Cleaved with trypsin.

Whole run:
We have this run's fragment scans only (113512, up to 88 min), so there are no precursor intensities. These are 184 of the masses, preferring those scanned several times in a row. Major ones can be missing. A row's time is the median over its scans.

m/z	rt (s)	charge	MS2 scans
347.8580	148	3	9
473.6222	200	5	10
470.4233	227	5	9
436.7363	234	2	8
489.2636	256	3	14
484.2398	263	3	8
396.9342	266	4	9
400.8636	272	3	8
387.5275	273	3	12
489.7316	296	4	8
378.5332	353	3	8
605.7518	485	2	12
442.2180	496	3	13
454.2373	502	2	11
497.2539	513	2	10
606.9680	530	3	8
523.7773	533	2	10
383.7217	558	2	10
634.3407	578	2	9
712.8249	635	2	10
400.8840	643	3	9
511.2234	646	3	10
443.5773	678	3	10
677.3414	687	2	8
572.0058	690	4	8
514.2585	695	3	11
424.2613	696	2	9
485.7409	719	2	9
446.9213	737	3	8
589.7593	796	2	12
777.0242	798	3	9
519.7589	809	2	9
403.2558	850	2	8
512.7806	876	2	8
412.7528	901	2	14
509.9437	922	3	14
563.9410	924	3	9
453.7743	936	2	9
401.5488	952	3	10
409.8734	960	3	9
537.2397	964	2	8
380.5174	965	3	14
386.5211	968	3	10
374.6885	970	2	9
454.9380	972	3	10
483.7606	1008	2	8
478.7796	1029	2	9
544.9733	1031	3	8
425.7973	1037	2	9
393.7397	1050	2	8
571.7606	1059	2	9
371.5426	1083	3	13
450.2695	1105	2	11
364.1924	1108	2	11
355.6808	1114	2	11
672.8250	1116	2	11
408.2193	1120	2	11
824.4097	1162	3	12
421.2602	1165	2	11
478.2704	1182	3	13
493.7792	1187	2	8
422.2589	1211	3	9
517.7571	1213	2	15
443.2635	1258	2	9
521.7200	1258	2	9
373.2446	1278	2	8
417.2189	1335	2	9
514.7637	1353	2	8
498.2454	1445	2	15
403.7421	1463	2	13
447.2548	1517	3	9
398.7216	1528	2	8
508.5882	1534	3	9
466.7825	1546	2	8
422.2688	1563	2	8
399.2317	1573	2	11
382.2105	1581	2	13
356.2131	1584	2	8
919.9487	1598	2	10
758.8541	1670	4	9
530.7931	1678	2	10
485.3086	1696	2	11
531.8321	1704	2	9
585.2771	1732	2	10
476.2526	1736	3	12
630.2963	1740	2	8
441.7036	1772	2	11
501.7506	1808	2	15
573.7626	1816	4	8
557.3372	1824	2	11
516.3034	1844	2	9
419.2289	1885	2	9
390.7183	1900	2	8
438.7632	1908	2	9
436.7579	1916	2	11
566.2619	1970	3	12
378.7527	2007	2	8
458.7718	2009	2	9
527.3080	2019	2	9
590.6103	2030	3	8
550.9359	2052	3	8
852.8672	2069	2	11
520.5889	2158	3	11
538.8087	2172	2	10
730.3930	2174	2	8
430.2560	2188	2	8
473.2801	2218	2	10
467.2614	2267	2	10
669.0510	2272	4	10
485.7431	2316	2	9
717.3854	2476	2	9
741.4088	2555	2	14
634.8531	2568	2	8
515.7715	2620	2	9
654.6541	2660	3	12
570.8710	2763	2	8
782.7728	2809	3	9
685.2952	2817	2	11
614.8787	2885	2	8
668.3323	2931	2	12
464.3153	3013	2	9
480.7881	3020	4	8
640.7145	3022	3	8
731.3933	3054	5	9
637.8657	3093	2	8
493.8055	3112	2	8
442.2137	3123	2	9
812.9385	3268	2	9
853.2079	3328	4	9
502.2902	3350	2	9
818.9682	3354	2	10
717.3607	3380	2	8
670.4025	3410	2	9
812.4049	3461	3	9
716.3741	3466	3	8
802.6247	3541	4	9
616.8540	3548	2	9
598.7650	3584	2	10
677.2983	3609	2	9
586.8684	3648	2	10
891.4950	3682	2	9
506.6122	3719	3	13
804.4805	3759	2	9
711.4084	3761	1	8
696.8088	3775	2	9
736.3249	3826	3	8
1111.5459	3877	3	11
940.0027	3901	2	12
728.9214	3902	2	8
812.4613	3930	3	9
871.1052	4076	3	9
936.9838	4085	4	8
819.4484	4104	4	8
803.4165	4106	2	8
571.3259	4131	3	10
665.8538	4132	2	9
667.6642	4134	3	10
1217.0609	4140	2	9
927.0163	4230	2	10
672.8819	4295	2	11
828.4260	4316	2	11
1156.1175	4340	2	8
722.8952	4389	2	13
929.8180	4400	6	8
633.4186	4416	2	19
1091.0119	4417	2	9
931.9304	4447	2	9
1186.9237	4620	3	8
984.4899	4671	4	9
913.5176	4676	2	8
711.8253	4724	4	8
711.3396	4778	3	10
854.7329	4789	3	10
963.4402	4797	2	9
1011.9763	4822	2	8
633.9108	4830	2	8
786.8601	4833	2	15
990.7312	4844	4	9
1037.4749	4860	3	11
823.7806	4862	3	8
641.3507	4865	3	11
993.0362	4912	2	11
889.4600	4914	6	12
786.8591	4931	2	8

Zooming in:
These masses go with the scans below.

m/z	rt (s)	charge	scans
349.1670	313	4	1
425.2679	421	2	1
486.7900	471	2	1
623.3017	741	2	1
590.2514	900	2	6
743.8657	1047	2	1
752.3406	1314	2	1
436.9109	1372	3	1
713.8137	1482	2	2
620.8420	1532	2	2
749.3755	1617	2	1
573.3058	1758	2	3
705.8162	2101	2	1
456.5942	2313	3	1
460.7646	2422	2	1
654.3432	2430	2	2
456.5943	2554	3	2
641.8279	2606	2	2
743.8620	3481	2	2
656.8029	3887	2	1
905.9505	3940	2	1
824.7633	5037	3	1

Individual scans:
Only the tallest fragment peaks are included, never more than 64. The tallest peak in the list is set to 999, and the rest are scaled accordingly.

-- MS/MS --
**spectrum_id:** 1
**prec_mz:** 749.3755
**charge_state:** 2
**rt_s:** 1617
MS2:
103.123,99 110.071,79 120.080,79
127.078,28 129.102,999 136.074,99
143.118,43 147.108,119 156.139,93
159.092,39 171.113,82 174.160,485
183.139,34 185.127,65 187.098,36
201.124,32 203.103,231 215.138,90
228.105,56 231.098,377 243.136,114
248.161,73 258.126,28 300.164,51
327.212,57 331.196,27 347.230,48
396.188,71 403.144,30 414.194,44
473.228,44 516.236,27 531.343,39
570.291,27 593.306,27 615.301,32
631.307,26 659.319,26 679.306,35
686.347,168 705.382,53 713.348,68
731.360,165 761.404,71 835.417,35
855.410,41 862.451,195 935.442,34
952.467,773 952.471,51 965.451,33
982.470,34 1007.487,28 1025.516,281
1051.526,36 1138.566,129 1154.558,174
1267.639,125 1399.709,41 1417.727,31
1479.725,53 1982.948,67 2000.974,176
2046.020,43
Fragment ions: y1-H2O at 129.102, b2 at 231.098, y9 at 1025.516, a2 at 203.103, y8 at 862.451, y10 at 1154.558, y11 at 1267.639, imm. Y at 136.074, y2 at 248.161, y7 at 761.404, y3 at 347.230, b4 at 473.228, int. TDDA at 403.144
Candidates: {"TELEYTDDALVTK": "90%"}

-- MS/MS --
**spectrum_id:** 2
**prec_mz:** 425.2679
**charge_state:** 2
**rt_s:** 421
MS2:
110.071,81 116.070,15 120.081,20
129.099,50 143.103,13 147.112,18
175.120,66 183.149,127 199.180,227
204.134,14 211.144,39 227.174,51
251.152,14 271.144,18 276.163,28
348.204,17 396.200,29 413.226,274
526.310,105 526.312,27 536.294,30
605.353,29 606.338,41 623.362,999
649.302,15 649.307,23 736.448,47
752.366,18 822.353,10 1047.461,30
Fragment ions: y5 at 623.362, y3 at 413.226, a2 at 199.180, int. LP-CO at 183.149, y4 at 526.310, imm. H at 110.071, y1 at 175.120, b2 at 227.174, y6 at 736.448, y5-NH3 at 606.338, int. LP at 211.144, y3-NH3 at 396.200, y5-H2O at 605.353, y2 at 276.163, int. PIH at 348.204, int. IH at 251.152
Candidates: {"ILPIHTR": "99%"}

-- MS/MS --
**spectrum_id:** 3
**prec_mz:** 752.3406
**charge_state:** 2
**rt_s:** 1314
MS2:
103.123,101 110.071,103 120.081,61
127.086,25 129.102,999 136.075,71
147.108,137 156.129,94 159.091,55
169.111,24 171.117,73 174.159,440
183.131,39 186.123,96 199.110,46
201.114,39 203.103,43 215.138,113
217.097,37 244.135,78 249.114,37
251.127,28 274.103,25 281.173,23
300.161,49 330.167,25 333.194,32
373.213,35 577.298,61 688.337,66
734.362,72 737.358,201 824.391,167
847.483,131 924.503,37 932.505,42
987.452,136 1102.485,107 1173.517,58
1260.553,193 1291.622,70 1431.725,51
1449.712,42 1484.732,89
Fragment ions: y7 at 737.358, y12 at 1260.553, y8 at 824.391, y9 at 987.452, a2 at 215.138, y10 at 1102.485, imm. Y at 136.075, imm. F at 120.081, y11 at 1173.517, b3 at 330.167, int. SAD at 274.103
Candidates: {"IESADYSPFSSGSR picked at isotope +1": "90%"}

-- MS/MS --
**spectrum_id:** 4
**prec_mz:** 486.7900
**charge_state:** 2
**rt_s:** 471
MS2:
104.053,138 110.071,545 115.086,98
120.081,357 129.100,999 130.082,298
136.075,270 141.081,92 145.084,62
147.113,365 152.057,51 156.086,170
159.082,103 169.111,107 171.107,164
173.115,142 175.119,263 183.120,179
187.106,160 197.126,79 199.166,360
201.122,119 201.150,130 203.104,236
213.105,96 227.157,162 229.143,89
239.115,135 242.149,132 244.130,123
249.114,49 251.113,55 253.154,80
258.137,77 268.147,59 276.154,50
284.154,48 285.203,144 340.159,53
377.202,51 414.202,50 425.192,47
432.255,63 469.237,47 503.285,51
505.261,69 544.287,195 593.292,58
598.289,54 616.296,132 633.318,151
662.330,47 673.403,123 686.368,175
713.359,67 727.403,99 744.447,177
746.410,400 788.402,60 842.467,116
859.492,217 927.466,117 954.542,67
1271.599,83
Fragment ions: y6 at 746.410, y1 at 147.113, y7 at 859.492, y5 at 633.318, y5-NH3 at 616.296, y4-H2O 2+ at 244.130, y7-NH3 at 842.467, y4 at 505.261, y3 at 377.202, y2 at 276.154
Candidates: {"ILIQQTEK": "99%"}

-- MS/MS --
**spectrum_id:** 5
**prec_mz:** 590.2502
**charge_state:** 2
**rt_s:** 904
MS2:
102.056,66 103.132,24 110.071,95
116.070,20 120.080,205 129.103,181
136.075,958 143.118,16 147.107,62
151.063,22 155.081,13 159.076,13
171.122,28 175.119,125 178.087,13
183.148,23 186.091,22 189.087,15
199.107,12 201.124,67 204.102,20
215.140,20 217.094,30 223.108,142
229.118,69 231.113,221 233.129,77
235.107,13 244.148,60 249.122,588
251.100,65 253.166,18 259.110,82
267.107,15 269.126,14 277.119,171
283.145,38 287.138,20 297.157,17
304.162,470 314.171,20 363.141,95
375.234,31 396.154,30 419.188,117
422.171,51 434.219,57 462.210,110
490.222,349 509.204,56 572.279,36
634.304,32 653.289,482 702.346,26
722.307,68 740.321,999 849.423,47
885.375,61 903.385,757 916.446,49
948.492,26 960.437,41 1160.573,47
Fragment ions: y6 at 740.321, imm. Y at 136.075, y7 at 903.385, a2 at 249.122, y5 at 653.289, y2 at 304.162, y4 at 490.222, imm. F at 120.080, b2 at 277.119, y1 at 175.119, y3 at 419.188, b2-H2O at 259.110, y6-H2O at 722.307, a1 at 102.056, y7-H2O at 885.375, b4-H2O at 509.204, b3-H2O at 422.171, y2-NH3 at 287.138, int. YA at 235.107
Candidates: {"EFYSYAN(deam)ER": "99%"}

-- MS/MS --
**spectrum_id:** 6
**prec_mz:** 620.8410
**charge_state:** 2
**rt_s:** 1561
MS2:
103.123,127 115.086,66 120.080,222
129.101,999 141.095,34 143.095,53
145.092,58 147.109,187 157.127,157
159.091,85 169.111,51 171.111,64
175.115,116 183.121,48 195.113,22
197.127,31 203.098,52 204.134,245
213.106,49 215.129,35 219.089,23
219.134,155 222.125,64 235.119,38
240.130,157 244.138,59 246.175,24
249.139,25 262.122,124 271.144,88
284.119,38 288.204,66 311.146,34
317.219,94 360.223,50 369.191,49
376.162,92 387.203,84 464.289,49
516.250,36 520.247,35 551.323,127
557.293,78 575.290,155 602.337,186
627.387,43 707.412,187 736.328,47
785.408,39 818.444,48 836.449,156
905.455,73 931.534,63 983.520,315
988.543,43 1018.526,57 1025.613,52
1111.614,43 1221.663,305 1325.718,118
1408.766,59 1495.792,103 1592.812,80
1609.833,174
Fragment ions: y1-H2O at 129.101, y9 at 983.520, y2 at 204.134, imm. F at 120.080, y7 at 707.412, b2-NH3 at 240.130, y8 at 836.449, y5 at 551.323, y3 at 317.219, b3-NH3 at 387.203, b8-H2O at 905.455, b9-H2O at 1018.526, y4 at 464.289, y8-H2O at 818.444, y10 at 1111.614, b4-NH3 at 516.250
Candidates: {"QKFEGVSFLGK picked at isotope +1": "99%"}

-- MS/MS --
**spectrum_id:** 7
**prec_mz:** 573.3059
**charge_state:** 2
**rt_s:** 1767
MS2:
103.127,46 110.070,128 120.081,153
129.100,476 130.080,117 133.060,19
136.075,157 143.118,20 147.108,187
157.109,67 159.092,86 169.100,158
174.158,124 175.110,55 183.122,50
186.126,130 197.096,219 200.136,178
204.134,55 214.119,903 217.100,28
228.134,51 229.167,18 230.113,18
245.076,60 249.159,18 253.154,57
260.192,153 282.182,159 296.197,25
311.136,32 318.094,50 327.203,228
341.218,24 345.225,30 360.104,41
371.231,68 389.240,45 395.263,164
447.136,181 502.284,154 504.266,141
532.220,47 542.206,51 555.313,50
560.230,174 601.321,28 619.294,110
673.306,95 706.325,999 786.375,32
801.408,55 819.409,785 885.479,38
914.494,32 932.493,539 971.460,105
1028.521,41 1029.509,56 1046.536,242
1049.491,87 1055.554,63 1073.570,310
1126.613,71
Fragment ions: y6 at 706.325, b2 at 214.119, y7 at 819.409, y8 at 932.493, y9 at 1046.536, b3 at 327.203, int. SDDE at 447.136, y4 at 504.266, a2 at 186.126, y5 at 619.294, y3-H2O at 371.231, int. DE at 245.076, y9-NH3 at 1029.509, int. NL at 228.134, int. SDD at 318.094, y3 at 389.240, int. DDE at 360.104, y9-H2O at 1028.521, int. NLL at 341.218
Candidates: {"VNLLSDDEIK": "99%"}

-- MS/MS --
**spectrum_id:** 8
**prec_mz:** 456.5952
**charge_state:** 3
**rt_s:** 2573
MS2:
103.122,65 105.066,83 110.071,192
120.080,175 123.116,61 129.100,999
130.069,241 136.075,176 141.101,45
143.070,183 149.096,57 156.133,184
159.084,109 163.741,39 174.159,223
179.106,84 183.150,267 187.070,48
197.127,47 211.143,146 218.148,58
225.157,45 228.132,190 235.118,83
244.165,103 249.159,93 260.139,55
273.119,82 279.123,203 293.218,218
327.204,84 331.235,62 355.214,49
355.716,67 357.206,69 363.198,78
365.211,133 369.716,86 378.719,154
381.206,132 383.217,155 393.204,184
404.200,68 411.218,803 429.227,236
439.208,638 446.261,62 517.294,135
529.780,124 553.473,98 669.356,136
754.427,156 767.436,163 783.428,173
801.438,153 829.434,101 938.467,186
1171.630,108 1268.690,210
Fragment ions: y1-H2O at 129.100, y4-NH3 at 429.227, y11 at 1268.690, imm. H at 110.071, imm. Y at 136.075, y7 at 767.436, y5 at 517.294, y9 2+ at 529.780, y10 at 1171.630, y4 at 446.261, y3 at 331.235, y2 at 218.148, b2 at 197.127
Candidates: {"VPLYQHLADLAK": "99%"}

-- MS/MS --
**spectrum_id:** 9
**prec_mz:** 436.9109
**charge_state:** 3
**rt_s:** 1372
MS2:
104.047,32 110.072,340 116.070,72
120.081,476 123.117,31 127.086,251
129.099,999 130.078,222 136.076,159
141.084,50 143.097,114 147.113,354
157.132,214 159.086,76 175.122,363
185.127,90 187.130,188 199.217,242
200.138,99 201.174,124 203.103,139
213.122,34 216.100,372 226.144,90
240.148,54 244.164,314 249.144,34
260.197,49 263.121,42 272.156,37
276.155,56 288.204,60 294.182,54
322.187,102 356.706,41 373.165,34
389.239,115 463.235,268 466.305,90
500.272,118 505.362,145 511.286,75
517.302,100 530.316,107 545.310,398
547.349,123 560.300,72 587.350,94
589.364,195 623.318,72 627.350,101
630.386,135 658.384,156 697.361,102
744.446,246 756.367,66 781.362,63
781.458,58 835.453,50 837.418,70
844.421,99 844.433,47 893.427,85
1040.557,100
Fragment ions: imm. F at 120.081, y1 at 147.113, imm. H at 110.072, a2 at 127.086, y3 at 389.239, y6 at 697.361, y9 at 1040.557, y5 at 560.300, y2 at 260.197, y7 at 844.433
Candidates: {"GPLPVFHGNELK picked at isotope +1": "85%", "none of these": "15%"}

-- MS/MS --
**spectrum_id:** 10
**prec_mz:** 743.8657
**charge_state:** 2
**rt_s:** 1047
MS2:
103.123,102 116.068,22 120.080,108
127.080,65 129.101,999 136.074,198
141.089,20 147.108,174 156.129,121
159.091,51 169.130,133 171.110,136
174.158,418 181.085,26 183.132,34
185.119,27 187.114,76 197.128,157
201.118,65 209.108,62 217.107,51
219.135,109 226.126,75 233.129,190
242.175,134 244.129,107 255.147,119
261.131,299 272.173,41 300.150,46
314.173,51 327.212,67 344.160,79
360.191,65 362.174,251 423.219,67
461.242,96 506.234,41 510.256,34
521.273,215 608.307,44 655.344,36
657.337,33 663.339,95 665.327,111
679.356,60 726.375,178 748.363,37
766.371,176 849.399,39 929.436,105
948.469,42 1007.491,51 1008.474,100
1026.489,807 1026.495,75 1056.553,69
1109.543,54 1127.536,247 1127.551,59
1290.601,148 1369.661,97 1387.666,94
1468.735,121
Fragment ions: y1-H2O at 129.101, y9 at 1026.489, int. PYT at 362.174, y10 at 1127.536, y4 at 521.273, imm. Y at 136.074, y7 at 766.371, b2 at 197.128, y11 at 1290.601, y6 at 665.327, y2-NH3 at 244.129, y8 at 929.436, y9-H2O at 1008.474, b4 at 461.242, y12 at 1387.666, int. PYT-H2O at 344.160, b3 at 360.191, y5 at 608.307, y7-H2O at 748.363
Candidates: {"VPYTPYTGSPYNK": "99%"}

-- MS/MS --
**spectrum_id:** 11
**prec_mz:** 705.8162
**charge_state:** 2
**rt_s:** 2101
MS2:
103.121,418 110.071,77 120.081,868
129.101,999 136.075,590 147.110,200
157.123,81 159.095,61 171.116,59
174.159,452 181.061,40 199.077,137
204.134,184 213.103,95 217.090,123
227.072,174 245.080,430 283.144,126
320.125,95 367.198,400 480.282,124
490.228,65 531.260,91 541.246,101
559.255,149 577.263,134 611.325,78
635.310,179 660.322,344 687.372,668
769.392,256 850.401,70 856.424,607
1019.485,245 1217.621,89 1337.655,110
Fragment ions: y1-H2O at 129.101, imm. F at 120.081, y8 at 856.424, imm. Y at 136.075, b2 at 245.080, y3 at 367.198, y7 at 769.392, y9 at 1019.485, y1 at 147.110, y2 at 204.134, y4 at 480.282, y5 at 611.325
Candidates: {"EDFYSGTMIYGK": "99%"}

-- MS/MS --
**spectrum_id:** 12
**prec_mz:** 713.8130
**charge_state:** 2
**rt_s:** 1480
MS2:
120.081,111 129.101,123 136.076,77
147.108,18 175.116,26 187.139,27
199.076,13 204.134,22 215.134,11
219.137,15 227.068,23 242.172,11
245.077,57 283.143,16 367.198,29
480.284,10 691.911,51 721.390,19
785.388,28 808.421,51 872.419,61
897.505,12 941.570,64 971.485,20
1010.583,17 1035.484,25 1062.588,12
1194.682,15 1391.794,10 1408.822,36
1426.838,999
Against scan 11, the neutral mass is about 15.99 Da heavier. Shared peaks include scan 11's b2, y2, y3 and y4. Moved by the same mass: scan 11's y7 to 785.388, y8 to 872.419, y9 to 1035.484.
Fragment ions: y1-H2O at 129.101, imm. F at 120.081, imm. Y at 136.076, y8 at 872.419, b2 at 245.077, y8-CH4SO at 808.421, y3 at 367.198, y7 at 785.388, y9 at 1035.484, b2-H2O at 227.068, y2 at 204.134, y9-CH4SO at 971.485, y7-CH4SO at 721.390, y4 at 480.284
Candidates: {"EDFYSGTM(ox)IYGK": "99%"}

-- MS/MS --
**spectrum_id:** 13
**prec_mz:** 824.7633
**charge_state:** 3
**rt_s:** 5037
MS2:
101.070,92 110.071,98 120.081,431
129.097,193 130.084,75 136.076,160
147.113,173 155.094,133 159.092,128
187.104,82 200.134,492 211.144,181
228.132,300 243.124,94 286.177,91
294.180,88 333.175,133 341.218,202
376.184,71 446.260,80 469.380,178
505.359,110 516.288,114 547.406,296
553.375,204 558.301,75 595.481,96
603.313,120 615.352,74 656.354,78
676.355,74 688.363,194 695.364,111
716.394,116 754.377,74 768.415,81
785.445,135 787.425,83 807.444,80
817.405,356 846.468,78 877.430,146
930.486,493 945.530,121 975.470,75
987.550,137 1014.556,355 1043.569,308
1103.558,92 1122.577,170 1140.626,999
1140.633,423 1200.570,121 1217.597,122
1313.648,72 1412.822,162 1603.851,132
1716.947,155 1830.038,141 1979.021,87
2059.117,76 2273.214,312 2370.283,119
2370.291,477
Fragment ions: y10 at 1140.626, y8 at 930.486, imm. F at 120.081, y7 at 817.405, y9 at 1043.569, b2 at 228.132, b3 at 341.218, y6 at 688.363, y1 at 147.113, y20 2+ at 1122.577, y3 at 333.175, b5 at 603.313, b6 at 716.394, imm. Q at 101.070, b7 at 787.425, y4 at 446.260, b12-H2O at 1313.648, int. LFD at 376.184
Candidates: {"NILFDIANDDSLPLLENQIGEK picked at isotope +1": "99%"}

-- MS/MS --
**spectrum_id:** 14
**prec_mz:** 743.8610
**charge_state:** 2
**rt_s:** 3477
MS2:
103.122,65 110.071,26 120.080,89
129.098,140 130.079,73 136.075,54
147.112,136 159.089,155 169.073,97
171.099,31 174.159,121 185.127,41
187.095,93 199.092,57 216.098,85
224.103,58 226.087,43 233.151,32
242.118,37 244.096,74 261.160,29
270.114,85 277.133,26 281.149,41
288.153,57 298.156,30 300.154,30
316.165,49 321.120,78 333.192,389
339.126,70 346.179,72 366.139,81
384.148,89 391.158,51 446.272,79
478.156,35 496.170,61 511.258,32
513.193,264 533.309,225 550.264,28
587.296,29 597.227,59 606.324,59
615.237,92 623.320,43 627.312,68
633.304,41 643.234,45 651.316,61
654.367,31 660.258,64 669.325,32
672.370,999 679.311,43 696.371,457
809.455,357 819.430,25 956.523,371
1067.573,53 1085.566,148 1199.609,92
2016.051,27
Fragment ions: y5 at 696.371, y2 at 333.192, y7 at 956.523, y6 at 809.455, b5-H2O at 513.193, y4 at 533.309, y8 at 1085.566, y1 at 147.112, y9 at 1199.609, b4-H2O at 384.148, imm. F at 120.080, int. TN at 216.098, y3 at 446.272, b6-H2O at 660.258, imm. Y at 136.075, int. NEF at 391.158, y2-NH3 at 316.165, int. FIYS at 511.258, int. FI at 261.160, int. YSIW at 550.264
Candidates: {"EGTNEFIYSIWK": "99%"}

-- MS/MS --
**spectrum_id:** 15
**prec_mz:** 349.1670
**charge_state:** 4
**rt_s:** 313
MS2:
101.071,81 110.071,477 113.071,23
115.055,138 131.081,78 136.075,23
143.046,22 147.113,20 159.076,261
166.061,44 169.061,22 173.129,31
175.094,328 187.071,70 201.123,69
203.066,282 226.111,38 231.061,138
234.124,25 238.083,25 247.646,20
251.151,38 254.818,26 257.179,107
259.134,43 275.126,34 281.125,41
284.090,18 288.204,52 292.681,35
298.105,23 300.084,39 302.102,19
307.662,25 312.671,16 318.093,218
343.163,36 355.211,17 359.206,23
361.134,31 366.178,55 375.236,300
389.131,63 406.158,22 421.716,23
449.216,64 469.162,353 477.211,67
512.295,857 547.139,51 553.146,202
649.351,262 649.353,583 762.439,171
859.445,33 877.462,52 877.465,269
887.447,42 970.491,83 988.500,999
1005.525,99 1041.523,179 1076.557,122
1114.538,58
Fragment ions: y8-NH3 at 988.500, y4 at 512.295, y5 at 649.353, imm. H at 110.071, y3 at 375.236, b2 at 203.066, y7 at 877.465, int. DA-CO at 159.076, b3 at 318.093, y6 at 762.439, int. DD at 231.061, y9 at 1076.557, y8 at 1005.525, imm. Q at 101.071, int. DA at 187.071, int. SI at 201.123, b4 at 389.131, int. DIH at 366.178, y2 at 288.204, b3-H2O at 300.084, int. IH at 251.151, int. HH at 275.126, int. SI-CO at 173.129, a4 at 361.134, y6 3+ at 254.818, y4-H2O 2+ at 247.646
Candidates: {"SDDAQDIHHSIR": "99%"}

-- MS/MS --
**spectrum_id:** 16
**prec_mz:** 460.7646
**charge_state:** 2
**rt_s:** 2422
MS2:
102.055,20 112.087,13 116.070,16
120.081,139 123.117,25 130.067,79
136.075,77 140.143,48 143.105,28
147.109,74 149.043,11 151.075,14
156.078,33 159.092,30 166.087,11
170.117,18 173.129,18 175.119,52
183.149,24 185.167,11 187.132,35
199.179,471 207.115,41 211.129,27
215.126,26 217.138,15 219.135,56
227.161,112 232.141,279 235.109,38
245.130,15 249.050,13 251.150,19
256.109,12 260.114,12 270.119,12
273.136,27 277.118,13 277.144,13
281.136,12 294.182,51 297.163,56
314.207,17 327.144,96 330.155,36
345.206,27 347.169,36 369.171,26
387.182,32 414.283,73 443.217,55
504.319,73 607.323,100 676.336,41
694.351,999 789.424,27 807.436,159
Fragment ions: y6 at 694.351, a2 at 199.179, y2 at 232.141, y7 at 807.436, imm. F at 120.081, y5 at 607.323, y1 at 175.119, int. SF-CO at 207.115, y6-H2O at 676.336, int. SF at 235.109, y3 at 347.169, y7-H2O at 789.424, b3 at 314.207, imm. R-NH3 at 112.087
Candidates: {"IISFLDGR": "95%"}

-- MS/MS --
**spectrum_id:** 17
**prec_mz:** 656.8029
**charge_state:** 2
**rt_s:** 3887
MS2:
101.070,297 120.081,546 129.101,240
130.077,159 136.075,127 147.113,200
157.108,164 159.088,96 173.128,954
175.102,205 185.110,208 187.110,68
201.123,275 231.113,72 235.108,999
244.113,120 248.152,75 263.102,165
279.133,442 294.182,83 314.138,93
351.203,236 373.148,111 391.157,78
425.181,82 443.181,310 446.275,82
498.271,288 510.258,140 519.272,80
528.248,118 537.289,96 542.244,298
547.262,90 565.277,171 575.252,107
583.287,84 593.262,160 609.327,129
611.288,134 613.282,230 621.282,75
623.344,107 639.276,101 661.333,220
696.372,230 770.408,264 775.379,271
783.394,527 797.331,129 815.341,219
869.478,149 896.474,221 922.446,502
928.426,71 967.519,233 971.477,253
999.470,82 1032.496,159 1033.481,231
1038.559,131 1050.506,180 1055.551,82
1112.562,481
Fragment ions: a2 at 235.108, imm. F at 120.081, y7 at 922.446, imm. Q at 101.070, y4 at 498.271, y6 at 775.379, y1-H2O at 129.101, y3 at 351.203, y8-NH3 at 1033.481, y5 at 661.333, b6 at 815.341, y1 at 147.113, y8 at 1050.506, b2 at 263.102, b6-H2O at 797.331, imm. Y at 136.075, b3-H2O at 373.148, y2 at 294.182, int. FNY at 425.181, b3 at 391.157
Candidates: {"DFQFNYFGFK": "99%"}

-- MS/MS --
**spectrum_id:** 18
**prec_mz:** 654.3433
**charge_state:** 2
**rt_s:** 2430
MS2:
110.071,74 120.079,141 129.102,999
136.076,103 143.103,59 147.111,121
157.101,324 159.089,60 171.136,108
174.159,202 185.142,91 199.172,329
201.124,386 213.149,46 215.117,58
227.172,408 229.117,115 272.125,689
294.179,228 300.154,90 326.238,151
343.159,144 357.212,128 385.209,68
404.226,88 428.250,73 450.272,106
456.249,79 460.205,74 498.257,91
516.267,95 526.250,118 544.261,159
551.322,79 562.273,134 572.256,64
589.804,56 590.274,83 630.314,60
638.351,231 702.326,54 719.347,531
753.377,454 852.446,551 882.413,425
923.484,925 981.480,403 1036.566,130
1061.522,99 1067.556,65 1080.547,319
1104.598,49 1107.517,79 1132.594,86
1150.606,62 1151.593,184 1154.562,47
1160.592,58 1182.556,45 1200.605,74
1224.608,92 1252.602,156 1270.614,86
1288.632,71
Fragment ions: a2 at 129.102, y9 at 923.484, b3 at 272.125, y8 at 852.446, y7 at 753.377, int. DI-CO at 201.124, y6 at 638.351, y2 at 294.179, y11 at 1151.593, imm. F at 120.079, y10 at 1036.566, a4 at 357.212, y1 at 147.111, int. DI at 229.117, y4 at 450.272, int. DIA at 300.154, b5 at 456.249, y5 at 551.322, a5 at 428.250, b4 at 385.209
Candidates: {"GVDIAVDSTGVFK": "99%"}

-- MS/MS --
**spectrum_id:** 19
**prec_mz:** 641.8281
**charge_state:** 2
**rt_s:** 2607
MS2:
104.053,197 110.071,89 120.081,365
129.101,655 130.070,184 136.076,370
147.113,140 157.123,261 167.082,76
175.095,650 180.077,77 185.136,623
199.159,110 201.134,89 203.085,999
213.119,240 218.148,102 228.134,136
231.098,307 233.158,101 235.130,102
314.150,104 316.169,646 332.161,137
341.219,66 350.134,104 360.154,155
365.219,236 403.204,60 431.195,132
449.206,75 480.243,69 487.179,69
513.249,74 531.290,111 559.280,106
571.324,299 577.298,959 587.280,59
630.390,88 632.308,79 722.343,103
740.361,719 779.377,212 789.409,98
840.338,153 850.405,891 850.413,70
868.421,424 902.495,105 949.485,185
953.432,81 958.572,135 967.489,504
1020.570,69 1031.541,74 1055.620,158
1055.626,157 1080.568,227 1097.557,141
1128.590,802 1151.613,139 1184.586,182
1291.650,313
Fragment ions: b2 at 203.085, y5 at 577.298, y6 at 740.361, y1-H2O at 129.101, b3 at 316.169, y8 at 967.489, y7 at 868.421, imm. Y at 136.076, imm. F at 120.081, y3 at 365.219, y9 at 1080.568, imm. M at 104.053, y8-H2O at 949.485, int. PDF at 360.154, y1 at 147.113, y10 at 1151.613, int. VQ at 228.134, int. PDFA at 431.195, y2 at 218.148, y7-H2O at 850.413, y4 at 480.243, int. LVQ at 341.219
Candidates: {"MALVQYPDFAK": "99%"}

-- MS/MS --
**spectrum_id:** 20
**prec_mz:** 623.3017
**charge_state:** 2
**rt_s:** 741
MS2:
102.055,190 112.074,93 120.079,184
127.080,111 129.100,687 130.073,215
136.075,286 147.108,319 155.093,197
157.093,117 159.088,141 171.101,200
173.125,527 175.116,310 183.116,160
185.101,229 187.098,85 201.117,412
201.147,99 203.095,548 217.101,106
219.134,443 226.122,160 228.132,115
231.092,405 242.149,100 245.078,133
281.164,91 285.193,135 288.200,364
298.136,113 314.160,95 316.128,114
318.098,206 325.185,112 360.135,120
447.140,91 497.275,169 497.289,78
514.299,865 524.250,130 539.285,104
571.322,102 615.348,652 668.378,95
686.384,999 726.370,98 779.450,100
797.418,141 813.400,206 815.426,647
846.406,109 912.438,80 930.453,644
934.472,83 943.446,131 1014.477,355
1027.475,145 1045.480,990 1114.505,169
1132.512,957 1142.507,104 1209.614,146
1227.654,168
Fragment ions: y6 at 686.384, y9 at 1045.480, y10 at 1132.512, y4 at 514.299, y5 at 615.348, y7 at 815.426, y8 at 930.453, y2 at 288.200, imm. E at 102.055, y4-NH3 at 497.275, y10-H2O at 1114.505, y9-H2O at 1027.475, y7-H2O at 797.418, int. DE at 245.078, y6-H2O at 668.378, y8-H2O at 912.438
Candidates: {"LSDDEATPELR": "99%"}

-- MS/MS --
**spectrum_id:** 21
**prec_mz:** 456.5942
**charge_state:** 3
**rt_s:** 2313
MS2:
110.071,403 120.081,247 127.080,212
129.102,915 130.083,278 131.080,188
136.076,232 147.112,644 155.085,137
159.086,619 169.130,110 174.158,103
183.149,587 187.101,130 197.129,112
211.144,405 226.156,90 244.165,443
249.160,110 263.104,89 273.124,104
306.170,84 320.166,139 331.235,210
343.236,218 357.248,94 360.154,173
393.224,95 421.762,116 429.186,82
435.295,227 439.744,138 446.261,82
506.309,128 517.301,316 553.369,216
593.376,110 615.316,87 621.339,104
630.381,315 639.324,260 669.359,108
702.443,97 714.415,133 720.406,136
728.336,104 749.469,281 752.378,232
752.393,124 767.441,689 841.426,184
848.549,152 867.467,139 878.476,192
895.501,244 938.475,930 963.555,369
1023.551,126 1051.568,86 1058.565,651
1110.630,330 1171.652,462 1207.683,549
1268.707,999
Same precursor as scan 8, but 4 min earlier. The peaks in common include scan 8's b2, y3, y4, y5, y7, y10 and y11.
Fragment ions: y11 at 1268.707, y1-H2O at 129.102, y7 at 767.441, y9 at 1058.565, y1 at 147.112, y10 at 1171.652, imm. H at 110.071, y5 at 517.301, y6 at 630.381, int. PLYQH at 639.324, y8 at 895.501, imm. Y at 136.076, y3 at 331.235, y8-NH3 at 878.476, y8-NH3 2+ at 439.744, b2 at 197.129, int. YQH at 429.186, y4 at 446.261
Candidates: {"VPLYQHLADLAK": "99%"}

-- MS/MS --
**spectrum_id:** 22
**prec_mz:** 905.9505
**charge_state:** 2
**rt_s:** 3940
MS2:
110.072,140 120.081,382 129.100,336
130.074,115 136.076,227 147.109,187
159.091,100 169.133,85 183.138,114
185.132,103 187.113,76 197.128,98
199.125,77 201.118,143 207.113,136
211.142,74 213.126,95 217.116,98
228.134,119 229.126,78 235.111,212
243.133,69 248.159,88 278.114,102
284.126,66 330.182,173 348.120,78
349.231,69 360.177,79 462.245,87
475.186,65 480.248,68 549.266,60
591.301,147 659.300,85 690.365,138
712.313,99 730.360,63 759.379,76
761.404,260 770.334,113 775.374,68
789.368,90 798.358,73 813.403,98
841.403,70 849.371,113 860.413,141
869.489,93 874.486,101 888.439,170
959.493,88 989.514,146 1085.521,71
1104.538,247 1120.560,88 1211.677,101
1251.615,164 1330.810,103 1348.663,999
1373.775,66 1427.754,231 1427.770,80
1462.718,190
Fragment ions: b12 at 1348.663, imm. F at 120.081, y7 at 761.404, y10 at 1104.538, b2 at 235.111, y13 at 1462.718, b3-H2O at 330.182, y11 at 1251.615, y5 at 591.301, y9 at 989.514, y6 at 690.365, a2 at 207.113, y8 at 874.486, int. PFDDIA at 659.300, int. PFDD at 475.186
Candidates: {"FSINPFDDIAVEESVK picked at isotope +1": "99%"}

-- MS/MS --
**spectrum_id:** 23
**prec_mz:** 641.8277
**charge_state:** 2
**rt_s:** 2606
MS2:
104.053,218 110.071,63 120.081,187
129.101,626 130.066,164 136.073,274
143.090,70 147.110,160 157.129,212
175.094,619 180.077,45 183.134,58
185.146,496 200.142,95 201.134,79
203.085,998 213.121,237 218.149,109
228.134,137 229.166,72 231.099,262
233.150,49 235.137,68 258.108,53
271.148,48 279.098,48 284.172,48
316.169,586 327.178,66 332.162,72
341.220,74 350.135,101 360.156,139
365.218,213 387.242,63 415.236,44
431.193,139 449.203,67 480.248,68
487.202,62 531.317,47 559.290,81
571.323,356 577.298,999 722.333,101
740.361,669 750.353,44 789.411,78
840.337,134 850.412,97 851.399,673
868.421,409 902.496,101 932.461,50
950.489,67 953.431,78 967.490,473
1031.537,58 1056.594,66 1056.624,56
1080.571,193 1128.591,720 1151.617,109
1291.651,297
Same precursor as scan 19 and at about the same time. Recurring here: scan 19's y3, y4, y5, y6, y7, y8, y9 and y10.
Fragment ions: y5 at 577.298, b2 at 203.085, y7-NH3 at 851.399, y6 at 740.361, y1-H2O at 129.101, b3 at 316.169, y8 at 967.490, y7 at 868.421, imm. Y at 136.073, imm. M at 104.053, y3 at 365.218, y9 at 1080.571, imm. F at 120.081, y1 at 147.110, int. PDF at 360.156, int. PDFA at 431.193, int. VQ at 228.134, y10 at 1151.617, y2 at 218.149, y7-H2O at 850.412, y5-H2O at 559.290, int. LVQ at 341.220, y4 at 480.248, a4 at 387.242, b4 at 415.236
Candidates: {"MALVQYPDFAK": "99%"}

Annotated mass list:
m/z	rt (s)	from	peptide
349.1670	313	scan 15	SDDAQDIHHSIR
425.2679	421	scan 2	ILPIHTR
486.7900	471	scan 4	ILIQQTEK
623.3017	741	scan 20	LSDDEATPELR
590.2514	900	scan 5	EFYSYAN(deam)ER
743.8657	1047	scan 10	VPYTPYTGSPYNK
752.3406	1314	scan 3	IESADYSPFSSGSR picked at isotope +1
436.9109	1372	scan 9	GPLPVFHGNELK picked at isotope +1
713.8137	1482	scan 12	EDFYSGTM(ox)IYGK
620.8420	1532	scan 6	QKFEGVSFLGK picked at isotope +1
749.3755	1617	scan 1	TELEYTDDALVTK
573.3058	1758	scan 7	VNLLSDDEIK
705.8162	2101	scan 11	EDFYSGTMIYGK
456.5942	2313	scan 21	VPLYQHLADLAK
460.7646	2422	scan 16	IISFLDGR
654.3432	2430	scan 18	GVDIAVDSTGVFK
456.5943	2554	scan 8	VPLYQHLADLAK
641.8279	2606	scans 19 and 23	MALVQYPDFAK
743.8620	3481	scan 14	EGTNEFIYSIWK
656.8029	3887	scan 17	DFQFNYFGFK
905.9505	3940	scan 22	FSINPFDDIAVEESVK picked at isotope +1
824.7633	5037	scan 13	NILFDIANDDSLPLLENQIGEK picked at isotope +1